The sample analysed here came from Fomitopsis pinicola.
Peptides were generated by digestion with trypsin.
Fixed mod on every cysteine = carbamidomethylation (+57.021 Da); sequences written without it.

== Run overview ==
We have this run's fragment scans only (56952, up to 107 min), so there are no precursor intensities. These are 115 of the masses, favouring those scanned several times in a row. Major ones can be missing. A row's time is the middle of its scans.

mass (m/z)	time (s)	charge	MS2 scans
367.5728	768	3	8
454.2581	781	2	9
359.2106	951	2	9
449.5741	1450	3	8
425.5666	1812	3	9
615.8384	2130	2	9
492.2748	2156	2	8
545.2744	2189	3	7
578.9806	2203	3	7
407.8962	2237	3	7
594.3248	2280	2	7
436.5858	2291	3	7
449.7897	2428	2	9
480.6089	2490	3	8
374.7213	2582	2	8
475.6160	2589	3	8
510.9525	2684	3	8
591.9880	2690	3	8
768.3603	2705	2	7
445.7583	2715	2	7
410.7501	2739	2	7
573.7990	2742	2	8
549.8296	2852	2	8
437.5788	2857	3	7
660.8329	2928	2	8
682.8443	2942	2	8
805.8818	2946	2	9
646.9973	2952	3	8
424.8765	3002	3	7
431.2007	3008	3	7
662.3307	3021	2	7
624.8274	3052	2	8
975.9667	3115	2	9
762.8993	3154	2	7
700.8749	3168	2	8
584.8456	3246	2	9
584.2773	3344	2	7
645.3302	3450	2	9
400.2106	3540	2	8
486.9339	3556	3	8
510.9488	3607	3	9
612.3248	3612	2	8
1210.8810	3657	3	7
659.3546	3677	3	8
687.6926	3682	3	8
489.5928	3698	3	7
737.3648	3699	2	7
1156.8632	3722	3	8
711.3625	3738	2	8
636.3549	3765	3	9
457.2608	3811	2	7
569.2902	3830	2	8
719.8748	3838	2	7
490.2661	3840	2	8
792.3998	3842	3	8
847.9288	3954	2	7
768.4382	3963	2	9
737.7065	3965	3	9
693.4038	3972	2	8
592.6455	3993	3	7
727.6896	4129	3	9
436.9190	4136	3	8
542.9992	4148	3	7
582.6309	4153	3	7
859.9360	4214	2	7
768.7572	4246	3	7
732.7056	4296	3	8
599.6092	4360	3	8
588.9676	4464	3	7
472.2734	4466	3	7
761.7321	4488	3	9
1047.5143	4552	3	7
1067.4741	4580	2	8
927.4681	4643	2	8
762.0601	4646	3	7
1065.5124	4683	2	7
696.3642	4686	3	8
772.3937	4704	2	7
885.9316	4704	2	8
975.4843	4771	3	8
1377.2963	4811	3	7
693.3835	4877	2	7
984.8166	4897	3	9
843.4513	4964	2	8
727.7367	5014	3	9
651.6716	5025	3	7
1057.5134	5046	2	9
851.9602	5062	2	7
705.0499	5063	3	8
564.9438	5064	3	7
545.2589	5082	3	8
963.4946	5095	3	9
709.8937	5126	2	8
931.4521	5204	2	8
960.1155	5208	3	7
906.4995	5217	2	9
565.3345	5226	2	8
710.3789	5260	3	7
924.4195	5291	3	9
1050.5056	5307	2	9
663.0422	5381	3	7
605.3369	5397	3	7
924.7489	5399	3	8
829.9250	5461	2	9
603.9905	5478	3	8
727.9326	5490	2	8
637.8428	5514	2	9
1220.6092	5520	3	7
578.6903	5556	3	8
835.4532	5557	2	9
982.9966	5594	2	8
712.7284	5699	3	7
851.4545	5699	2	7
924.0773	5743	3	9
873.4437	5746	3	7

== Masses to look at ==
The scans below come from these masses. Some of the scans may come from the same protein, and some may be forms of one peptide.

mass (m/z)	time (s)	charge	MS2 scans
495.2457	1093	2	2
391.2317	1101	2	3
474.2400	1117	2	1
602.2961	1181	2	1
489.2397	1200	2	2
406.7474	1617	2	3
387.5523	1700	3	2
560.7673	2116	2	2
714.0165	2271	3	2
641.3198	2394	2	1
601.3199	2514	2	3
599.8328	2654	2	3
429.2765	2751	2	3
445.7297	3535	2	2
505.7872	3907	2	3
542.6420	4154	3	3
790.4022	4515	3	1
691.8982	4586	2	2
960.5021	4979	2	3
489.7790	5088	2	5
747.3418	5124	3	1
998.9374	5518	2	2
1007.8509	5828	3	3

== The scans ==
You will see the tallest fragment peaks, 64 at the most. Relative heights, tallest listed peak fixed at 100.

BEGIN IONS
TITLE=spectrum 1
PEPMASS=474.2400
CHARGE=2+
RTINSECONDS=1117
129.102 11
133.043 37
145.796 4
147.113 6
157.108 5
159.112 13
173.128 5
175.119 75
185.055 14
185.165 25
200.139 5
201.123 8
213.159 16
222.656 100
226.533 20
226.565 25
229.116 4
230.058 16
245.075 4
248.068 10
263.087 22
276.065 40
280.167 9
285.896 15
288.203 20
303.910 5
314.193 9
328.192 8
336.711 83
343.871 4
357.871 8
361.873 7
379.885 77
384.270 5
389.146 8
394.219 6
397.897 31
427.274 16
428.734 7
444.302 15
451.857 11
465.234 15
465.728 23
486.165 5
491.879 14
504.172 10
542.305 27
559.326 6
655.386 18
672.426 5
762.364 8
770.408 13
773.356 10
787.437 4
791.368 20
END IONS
Possible identities: {"CDLDIRR": 0.99}
What each peak is: a1 133.043, y1-H2O 157.108, y1 175.119, int(DL-CO) 201.123, int(DL) 229.116, a2 248.068, b2 276.065, y4^2 280.167, y2-NH3 314.193, y5-NH3^2 328.192, y5^2 336.711, b3 389.146, y6^2 394.219, y3-NH3 427.274, y3 444.302, p-H2O^2 465.234, p-NH3^2 465.728, b4-H2O 486.165, b4 504.172, y4-NH3 542.305, y4 559.326, y5-NH3 655.386, y6-NH3 770.408, b6 773.356, y6 787.437

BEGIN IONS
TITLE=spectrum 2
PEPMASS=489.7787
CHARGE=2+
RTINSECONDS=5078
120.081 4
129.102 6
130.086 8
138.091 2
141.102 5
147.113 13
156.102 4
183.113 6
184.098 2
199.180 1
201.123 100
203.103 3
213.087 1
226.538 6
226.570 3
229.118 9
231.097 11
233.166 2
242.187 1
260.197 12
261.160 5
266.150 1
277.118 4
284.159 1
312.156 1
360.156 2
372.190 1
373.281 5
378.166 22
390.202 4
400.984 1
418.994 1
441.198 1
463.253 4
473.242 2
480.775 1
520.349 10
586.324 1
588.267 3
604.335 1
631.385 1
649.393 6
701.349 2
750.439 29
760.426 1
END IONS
Possible identities: {"DLTEFLIK": 0.99}
What each peak is: F immonium 120.081, y1-H2O 129.102, y1-NH3 130.086, y1 147.113, a2 201.123, int(TE-CO) 203.103, int(TE-H2O) 213.087, b2 229.118, int(TE) 231.097, int(FL-CO) 233.166, y2-H2O 242.187, y2 260.197, int(FL) 261.160, int(EF) 277.118, b3-H2O 312.156, int(TEF-H2O) 360.156, int(EFL-H2O) 372.190, y3 373.281, int(TEF) 378.166, int(EFL) 390.202, b4-H2O 441.198, p-H2O^2 480.775, y4 520.349, b5-H2O 588.267, y5-H2O 631.385, y5 649.393, b6-H2O 701.349, y6 750.439

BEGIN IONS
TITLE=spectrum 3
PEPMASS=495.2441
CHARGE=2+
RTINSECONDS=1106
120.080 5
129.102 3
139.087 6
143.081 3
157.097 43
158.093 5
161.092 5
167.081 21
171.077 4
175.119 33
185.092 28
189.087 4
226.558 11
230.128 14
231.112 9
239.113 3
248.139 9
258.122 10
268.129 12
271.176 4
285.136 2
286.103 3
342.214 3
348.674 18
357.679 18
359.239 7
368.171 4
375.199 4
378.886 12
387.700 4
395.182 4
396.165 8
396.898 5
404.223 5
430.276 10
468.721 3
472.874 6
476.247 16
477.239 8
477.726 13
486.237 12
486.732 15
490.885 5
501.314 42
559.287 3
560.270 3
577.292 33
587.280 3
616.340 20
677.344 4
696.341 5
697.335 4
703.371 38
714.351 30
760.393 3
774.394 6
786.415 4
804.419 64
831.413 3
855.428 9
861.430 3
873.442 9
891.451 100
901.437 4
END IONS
Possible identities: {"QFHTTAER": 0.99}
What each peak is: F immonium 120.080, y1-NH3 158.093, y1 175.119, a2 248.139, b2-H2O 258.122, y6-H2O^2 348.674, y6^2 357.679, y3 375.199, b3-H2O 395.182, b3-NH3 396.165, y4 476.247, p-H2O^2 486.237, p-NH3^2 486.732, y5-H2O 559.287, y5-NH3 560.270, y5 577.292, y6-H2O 696.341, y6 714.351

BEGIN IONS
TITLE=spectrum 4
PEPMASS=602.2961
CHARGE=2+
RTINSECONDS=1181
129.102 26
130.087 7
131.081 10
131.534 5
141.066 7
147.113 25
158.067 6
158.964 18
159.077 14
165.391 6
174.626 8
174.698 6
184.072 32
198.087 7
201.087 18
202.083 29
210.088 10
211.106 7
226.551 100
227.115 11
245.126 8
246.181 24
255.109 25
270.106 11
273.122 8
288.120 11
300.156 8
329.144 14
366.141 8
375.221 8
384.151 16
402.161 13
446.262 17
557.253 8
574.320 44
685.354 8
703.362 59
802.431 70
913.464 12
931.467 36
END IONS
Possible identities: {"GGSAEVEGAAEVK": 0.99}
What each peak is: y1-H2O 129.102, y1-NH3 130.087, int(SA-CO) 131.081, int(SA-H2O) 141.066, y1 147.113, int(SA) 159.077, b3-H2O 184.072, int(AE) 201.087, b3 202.083, a4 245.126, y2 246.181, b4-H2O 255.109, b4 273.122, int(SAE) 288.120, int(AEV) 300.156, int(EGAA) 329.144, y3 375.221, b5-H2O 384.151, b5 402.161, y4 446.262, y6 574.320, y7-H2O 685.354, y7 703.362, y8 802.431, y9-H2O 913.464, y9 931.467

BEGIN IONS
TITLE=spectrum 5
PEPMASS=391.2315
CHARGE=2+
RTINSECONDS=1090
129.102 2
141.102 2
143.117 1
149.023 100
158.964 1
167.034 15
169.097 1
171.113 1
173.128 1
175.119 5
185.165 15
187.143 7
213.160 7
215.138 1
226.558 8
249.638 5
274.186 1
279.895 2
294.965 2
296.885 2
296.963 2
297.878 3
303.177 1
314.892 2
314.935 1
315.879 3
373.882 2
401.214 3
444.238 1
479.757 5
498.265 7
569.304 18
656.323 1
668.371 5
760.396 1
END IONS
Possible identities: {"IVAPPER": 0.90}
What each peak is: y1 175.119, a2 185.165, b2 213.160, y4^2 249.638, y3 401.214, y4 498.265, y5 569.304, y6 668.371

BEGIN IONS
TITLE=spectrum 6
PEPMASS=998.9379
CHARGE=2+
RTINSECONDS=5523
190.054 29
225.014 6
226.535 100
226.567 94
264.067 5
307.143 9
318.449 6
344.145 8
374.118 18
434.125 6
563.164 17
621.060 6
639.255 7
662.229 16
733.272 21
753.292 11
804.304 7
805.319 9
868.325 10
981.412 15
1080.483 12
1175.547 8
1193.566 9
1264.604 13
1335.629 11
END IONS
Possible identities: {"(+42.01)-M(+15.99)EDEVAALVIDNGSGMCK": 0.99}
What each peak is: b1 190.054, y2 307.143, int(DEV) 344.145, int(EDE) 374.118, b3 434.125, b4 563.164, y6 639.255, b5 662.229, b6 733.272, y7 753.292, b7 804.304, y8 868.325, y9 981.412, y10 1080.483, y11-H2O 1175.547, y11 1193.566, y12 1264.604, y13 1335.629

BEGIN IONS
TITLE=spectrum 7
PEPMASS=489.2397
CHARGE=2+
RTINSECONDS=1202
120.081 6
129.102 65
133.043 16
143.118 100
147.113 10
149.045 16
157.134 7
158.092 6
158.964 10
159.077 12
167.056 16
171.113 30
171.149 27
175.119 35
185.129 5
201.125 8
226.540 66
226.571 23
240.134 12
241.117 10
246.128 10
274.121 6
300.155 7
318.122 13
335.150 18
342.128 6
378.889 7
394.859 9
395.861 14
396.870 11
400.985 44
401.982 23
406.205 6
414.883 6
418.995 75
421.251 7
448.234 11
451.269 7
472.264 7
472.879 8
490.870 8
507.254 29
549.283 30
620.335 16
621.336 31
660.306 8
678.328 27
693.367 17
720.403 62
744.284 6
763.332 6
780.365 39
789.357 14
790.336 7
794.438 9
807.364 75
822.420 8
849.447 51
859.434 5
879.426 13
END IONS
Possible identities: {"AVEETLCR": 0.99}
What each peak is: C(cam) immonium 133.043, a2 143.118, y1-NH3 158.092, b2 171.113, y1 175.119, b3 300.155, y2-NH3 318.122, y2 335.150, y3 448.234, y4 549.283, y5 678.328, y6-H2O 789.357, y6-NH3 790.336, y6 807.364

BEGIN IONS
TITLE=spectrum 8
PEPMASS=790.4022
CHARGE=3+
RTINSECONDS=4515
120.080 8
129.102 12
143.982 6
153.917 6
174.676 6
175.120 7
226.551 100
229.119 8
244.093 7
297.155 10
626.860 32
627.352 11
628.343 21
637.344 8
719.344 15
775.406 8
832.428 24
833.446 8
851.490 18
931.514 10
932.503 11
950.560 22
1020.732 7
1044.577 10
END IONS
Possible identities: {"RDLYGNIVLSGGTTM(+15.99)FPGIADR": 0.90}
What each peak is: F immonium 120.080, y1 175.120, y6 628.343, b6 719.344, y7 775.406, b7 832.428, b9 1044.577

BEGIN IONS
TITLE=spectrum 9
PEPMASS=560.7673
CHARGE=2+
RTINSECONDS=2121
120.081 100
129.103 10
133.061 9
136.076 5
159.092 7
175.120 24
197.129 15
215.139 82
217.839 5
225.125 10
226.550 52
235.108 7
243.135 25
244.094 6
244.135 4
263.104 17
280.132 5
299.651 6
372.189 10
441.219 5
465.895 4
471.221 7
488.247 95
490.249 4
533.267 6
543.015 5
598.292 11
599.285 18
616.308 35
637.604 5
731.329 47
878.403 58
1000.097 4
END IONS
Possible identities: {"ELFDQPSER": 0.99}
What each peak is: F immonium 120.081, y1 175.120, a2 215.139, b2-H2O 225.125, int(FD-CO) 235.108, b2 243.135, int(DQ) 244.094, int(FD) 263.104, y5-H2O^2 299.651, b3-H2O 372.189, y4-NH3 471.221, y4 488.247, y5-H2O 598.292, y5-NH3 599.285, y5 616.308, y6 731.329, y7 878.403

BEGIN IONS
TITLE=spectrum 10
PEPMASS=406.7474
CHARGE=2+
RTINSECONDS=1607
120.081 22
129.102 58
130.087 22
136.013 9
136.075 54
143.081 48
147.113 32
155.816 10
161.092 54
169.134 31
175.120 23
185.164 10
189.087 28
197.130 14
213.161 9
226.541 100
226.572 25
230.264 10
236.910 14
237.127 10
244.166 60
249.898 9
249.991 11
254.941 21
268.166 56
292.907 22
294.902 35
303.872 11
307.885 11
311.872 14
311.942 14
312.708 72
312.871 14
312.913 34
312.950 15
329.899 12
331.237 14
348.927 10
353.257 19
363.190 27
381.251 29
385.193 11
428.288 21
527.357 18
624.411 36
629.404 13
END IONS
Possible identities: {"STPVALPK": 0.99}
What each peak is: y1-H2O 129.102, y1-NH3 130.087, y1 147.113, a2 161.092, b2 189.087, y2 244.166, int(PVA) 268.166, y6^2 312.708, int(PVAL) 381.251, y4 428.288, y5 527.357, y6 624.411

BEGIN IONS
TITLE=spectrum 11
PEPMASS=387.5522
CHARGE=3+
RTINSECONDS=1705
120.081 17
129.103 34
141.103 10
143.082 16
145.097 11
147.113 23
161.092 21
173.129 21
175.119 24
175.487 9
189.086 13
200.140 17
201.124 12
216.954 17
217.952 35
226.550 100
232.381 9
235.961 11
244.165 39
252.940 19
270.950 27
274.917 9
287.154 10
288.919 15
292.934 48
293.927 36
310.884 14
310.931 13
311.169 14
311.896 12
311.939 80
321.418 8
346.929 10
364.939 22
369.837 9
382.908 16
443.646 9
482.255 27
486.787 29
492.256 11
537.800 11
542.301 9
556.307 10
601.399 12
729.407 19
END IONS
Possible identities: {"STFRLPTNPK": 0.98}
What each peak is: F immonium 120.081, y1-H2O 129.103, y1 147.113, a2 161.092, b2 189.086, y2 244.165, y8^2 486.787, b4 492.256, y5 556.307

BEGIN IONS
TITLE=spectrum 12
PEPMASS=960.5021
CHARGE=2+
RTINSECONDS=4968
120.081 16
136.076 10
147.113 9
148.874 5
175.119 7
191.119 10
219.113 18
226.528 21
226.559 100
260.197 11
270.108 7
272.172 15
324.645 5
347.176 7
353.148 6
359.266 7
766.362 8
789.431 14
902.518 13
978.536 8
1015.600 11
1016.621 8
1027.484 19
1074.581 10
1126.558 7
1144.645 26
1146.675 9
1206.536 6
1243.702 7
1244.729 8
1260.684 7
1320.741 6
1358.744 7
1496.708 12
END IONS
Possible identities: {"FAAGSENVELLTDDVVLK": 0.99}
What each peak is: F immonium 120.081, y1 147.113, a2 191.119, b2 219.113, y2 260.197, b4 347.176, y3 359.266, y7 789.431, y8 902.518, y9 1015.600, y10 1144.645, y11 1243.702

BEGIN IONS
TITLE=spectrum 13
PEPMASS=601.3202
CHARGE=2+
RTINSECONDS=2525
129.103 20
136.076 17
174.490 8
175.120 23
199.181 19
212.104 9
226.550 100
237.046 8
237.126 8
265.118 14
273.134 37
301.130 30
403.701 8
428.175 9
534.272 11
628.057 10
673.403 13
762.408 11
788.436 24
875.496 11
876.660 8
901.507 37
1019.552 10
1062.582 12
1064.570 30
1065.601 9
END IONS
Possible identities: {"HYLDISAVAGR": 0.50, "HYIDISAVAGR": 0.50}
What each peak is (top candidate): Y immonium 136.076, y1 175.120, a2 273.134, b2 301.130, y7 673.403, y8 788.436, y9 901.507, y10 1064.570

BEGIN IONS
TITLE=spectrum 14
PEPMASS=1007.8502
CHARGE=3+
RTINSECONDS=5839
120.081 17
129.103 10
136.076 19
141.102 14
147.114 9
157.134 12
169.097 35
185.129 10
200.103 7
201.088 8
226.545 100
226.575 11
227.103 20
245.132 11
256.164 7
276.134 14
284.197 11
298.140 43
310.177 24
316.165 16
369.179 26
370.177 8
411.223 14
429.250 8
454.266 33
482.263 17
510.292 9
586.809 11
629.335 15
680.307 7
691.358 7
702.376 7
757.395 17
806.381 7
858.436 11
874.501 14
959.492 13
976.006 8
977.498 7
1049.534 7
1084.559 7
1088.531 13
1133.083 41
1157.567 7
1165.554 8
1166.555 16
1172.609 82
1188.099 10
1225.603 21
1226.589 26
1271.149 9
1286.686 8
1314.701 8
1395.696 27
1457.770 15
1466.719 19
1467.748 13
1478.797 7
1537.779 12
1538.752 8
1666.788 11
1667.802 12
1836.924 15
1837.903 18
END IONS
Possible identities: {"APEALFQPAFLGLEAAGIHETAYNSIYK": 0.99}
What each peak is: F immonium 120.081, y1-H2O 129.103, Y immonium 136.076, a2 141.102, y1 147.114, int(AL-CO) 157.134, b2 169.097, int(AL) 185.129, int(AAG) 200.103, int(EA) 201.088, int(PE) 227.103, int(FQ) 276.134, int(LGL) 284.197, b3 298.140, y2 310.177, int(PAF) 316.165, b4 369.179, int(PEAL) 411.223, int(PAFL) 429.250, a5 454.266, b5 482.263, y4 510.292, b6 629.335, b7 757.395, y7 858.436, y8 959.492, y20^2 1084.559, y9 1088.531, y21^2 1133.083, y22-H2O^2 1188.099, y10 1225.603, y12 1395.696, y13 1466.719, b14-NH3 1467.748, y14 1537.779, y15 1666.788, y15+i 1667.802, y17 1836.924

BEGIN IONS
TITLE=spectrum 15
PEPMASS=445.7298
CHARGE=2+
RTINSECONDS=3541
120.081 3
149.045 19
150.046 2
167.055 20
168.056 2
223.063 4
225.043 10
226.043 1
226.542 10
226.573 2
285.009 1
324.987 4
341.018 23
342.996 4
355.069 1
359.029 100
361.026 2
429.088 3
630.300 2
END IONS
Possible identities: {"FLGDWPR": 0.60, "other": 0.40}
What each peak is: F immonium 120.081, y5 630.300

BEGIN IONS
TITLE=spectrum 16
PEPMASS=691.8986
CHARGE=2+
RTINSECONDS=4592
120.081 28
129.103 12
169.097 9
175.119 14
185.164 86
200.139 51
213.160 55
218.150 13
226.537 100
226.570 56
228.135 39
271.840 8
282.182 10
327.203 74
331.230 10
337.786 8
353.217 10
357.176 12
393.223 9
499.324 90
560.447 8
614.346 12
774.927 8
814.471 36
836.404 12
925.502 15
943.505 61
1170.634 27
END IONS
Possible identities: {"VINIESLDPALAK": 0.99}
What each peak is: y1-H2O 129.103, int(PA) 169.097, a2 185.164, y2-H2O 200.139, b2 213.160, y2 218.150, int(IN) 228.135, int(PAL) 282.182, b3 327.203, y3 331.230, int(PALA) 353.217, int(NIE) 357.176, y5 499.324, y6 614.346, y8 814.471, y9-H2O 925.502, y9 943.505, y11 1170.634

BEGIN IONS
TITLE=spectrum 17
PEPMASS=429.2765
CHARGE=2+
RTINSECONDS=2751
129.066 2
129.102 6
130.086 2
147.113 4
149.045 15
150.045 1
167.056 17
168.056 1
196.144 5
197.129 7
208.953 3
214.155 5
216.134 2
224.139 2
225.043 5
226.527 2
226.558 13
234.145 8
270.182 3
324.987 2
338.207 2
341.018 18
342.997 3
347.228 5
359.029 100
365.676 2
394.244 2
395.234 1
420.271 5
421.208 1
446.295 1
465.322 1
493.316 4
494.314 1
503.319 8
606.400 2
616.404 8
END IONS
Possible identities: {"QILGVLSK": 0.99}
What each peak is: y1-H2O 129.102, y1-NH3 130.086, y1 147.113, a2 214.155, y2-H2O 216.134, b2-H2O 224.139, y2 234.145, int(LGV) 270.182, b3-NH3 338.207, y3 347.228, b4-H2O 394.244, b4-NH3 395.234, p-H2O^2 420.271, y4 446.295, b5-H2O 493.316, y5 503.319, b6-H2O 606.400, y6 616.404

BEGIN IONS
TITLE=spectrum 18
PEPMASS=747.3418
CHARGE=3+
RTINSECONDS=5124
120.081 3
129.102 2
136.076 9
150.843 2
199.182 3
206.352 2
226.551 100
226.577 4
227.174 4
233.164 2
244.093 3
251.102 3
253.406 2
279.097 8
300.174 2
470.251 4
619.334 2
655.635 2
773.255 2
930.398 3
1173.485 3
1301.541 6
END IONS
Possible identities: {"YDLFSSLLGANEDETDGHTR": 0.90}
What each peak is: F immonium 120.081, Y immonium 136.076, a2 251.102, b2 279.097, y4 470.251, y8 930.398, y10 1173.485, y12 1301.541

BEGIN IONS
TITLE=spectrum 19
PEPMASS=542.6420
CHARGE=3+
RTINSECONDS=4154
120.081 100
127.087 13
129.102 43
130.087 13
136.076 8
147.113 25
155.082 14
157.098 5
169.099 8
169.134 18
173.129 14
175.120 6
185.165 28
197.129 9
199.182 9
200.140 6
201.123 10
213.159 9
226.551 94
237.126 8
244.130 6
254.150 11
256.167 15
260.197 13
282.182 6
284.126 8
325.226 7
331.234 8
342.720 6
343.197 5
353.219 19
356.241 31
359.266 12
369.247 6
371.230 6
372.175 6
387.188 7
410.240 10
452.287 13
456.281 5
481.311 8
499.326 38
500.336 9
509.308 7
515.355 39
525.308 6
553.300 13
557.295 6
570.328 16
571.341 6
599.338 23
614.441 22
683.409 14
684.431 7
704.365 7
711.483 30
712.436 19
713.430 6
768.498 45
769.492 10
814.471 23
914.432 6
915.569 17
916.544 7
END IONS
Compared with scan 16, the neutral mass is about 243.12 Da heavier. Recurring here: that scan's y3, y5 and y8. Shifted by that mass: scan 16's b2 to 456.281 (b4 here), b3 to 570.328 (b5 here).
Possible identities: {"DKVINIESLDPALAK": 0.99}
What each peak is: y1-H2O 129.102, y1-NH3 130.087, y1 147.113, y2-H2O 200.140, y2-NH3 201.123, b2 244.130, y3 331.234, b3 343.197, b4 456.281, y5 499.326, b5-NH3 553.300, b5 570.328, b6 683.409, y8 814.471
Looks chimeric with: IVKEEIFGPVGVVIK (3+), giving b2 213.159, y2 260.197, y3 359.266, y5 515.355, b5 599.338, y7 711.483, y8 768.498, y9 915.569

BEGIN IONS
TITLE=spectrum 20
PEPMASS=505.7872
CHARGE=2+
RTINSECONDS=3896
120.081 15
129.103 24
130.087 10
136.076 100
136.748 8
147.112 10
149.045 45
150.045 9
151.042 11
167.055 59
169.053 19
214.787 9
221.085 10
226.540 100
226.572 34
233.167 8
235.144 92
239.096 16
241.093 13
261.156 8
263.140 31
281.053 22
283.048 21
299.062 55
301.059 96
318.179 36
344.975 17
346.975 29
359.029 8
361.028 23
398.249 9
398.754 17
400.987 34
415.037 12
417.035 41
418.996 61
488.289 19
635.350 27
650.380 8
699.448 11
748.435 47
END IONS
Possible identities: {"YVIFGLGNK": 0.99}
What each peak is: F immonium 120.081, y1-H2O 129.103, y1-NH3 130.087, Y immonium 136.076, y1 147.112, a2 235.144, y2 261.156, b2 263.140, y3 318.179, y5 488.289, y6 635.350, y7 748.435

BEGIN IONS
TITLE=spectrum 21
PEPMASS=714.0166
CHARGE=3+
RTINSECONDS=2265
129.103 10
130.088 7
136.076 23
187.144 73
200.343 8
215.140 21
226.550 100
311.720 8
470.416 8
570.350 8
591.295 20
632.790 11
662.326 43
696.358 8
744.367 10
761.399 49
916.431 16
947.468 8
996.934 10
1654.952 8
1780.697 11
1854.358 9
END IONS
Possible identities: {"TLNTNKDEYNSVVANGCLK": 0.90}
What each peak is: y1-H2O 129.103, y1-NH3 130.088, Y immonium 136.076, a2 187.144, b2 215.140, y5 591.295, y6 662.326, y7-NH3 744.367, y7 761.399, b8 916.431

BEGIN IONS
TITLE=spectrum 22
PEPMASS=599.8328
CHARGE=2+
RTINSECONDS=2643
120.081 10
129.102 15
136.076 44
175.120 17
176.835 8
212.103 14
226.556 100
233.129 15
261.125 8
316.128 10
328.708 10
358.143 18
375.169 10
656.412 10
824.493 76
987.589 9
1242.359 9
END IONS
Possible identities: {"NPYPAPITVAR": 0.90}
What each peak is: Y immonium 136.076, y1 175.120, b2 212.103, int(PY-CO) 233.129, int(PY) 261.125, y6^2 328.708, b3-NH3 358.143, b3 375.169, y6 656.412, y8 824.493

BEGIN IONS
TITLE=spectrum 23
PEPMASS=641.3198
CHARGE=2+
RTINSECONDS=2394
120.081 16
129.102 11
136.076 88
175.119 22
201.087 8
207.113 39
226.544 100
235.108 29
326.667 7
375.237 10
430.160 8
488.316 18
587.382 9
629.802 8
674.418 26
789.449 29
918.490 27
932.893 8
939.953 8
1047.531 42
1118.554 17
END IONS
Possible identities: {"YAEEDSVLVTR": 0.99}
What each peak is: Y immonium 136.076, y1 175.119, int(AE) 201.087, a2 207.113, b2 235.108, y3 375.237, y4 488.316, y5 587.382, y6 674.418, y7 789.449, y8 918.490, y9 1047.531, y10 1118.554

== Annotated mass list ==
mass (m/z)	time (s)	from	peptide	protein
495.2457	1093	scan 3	QFHTTAER	Actin 1 (A0A165KXH3)
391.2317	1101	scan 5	IVAPPER	Actin 1 (A0A165KXH3)
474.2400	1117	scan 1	CDLDIRR	Actin 1 (A0A165KXH3)
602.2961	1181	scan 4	GGSAEVEGAAEVK	NADPH--cytochrome P450 reductase (S8EQ94)
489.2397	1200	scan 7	AVEETLCR	NADPH--cytochrome P450 reductase (S8EQ94)
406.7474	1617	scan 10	STPVALPK	NADPH--cytochrome P450 reductase (S8EQ94)
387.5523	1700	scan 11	STFRLPTNPK	NADPH--cytochrome P450 reductase (S8EQ94)
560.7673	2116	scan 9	ELFDQPSER	NADPH--cytochrome P450 reductase (S8EQ94)
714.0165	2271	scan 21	TLNTNKDEYNSVVANGCLK	NADPH--cytochrome P450 reductase (S8EQ94)
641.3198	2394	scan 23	YAEEDSVLVTR	Cytochrome P450 (S8FAZ6)
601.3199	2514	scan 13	HYLDISAVAGR (I or L uncertain)	NADPH--cytochrome P450 reductase (S8EQ94)
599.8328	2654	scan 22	NPYPAPITVAR	NADPH--cytochrome P450 reductase (S8EQ94)
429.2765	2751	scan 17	QILGVLSK	NADPH--cytochrome P450 reductase (S8EQ94)
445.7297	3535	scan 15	FLGDWPR (uncertain)	Cytochrome P450 (S8FAZ6), if the peptide is right
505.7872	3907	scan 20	YVIFGLGNK	NADPH--cytochrome P450 reductase (S8EQ94)
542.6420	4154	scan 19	DKVINIESLDPALAK	NADPH--cytochrome P450 reductase (S8EQ94)
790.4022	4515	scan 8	RDLYGNIVLSGGTTM(+15.99)FPGIADR	Actin 1 (A0A165KXH3)
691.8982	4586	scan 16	VINIESLDPALAK	NADPH--cytochrome P450 reductase (S8EQ94)
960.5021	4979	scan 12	FAAGSENVELLTDDVVLK	NADPH--cytochrome P450 reductase (S8EQ94)
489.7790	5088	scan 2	DLTEFLIK	Actin 1 (A0A165KXH3)
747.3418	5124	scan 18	YDLFSSLLGANEDETDGHTR	Cytochrome P450 (S8FAZ6)
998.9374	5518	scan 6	(+42.01)-M(+15.99)EDEVAALVIDNGSGMCK	Actin 1 (A0A165KXH3)
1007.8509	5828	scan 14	APEALFQPAFLGLEAAGIHETAYNSIYK	Actin 1 (A0A165KXH3)

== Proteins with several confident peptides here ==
- Scans 1, 2, 3, 5, 6, 8 and 14: 7 peptides of Actin 1 (DAEQUDRAFT_733519, A0A165KXH3, Daedalea quercina). These scans cover residues 1-18, 184-191, 199-206, 257-312 and 329-335 of its 375 residues.
- Scans 4, 7, 9, 10, 11, 12, 13, 16, 17, 19, 20, 21 and 22: 13 peptides of NADPH--cytochrome P450 reductase (FOMPIDRAFT_159000, S8EQ94, Fomitopsis schrenkii). These scans cover residues 33-40, 157-165, 267-286, 333-347, 362-380, 393-411, 503-520, 555-564, 692-699 and 706-718 of its 732 residues.
- Scans 18 and 23: 2 peptides of Cytochrome P450 (FOMPIDRAFT_149332, S8FAZ6, Fomitopsis schrenkii). These scans cover residues 257-276 and 363-373 of its 498 residues. Scan 15 may belong here too.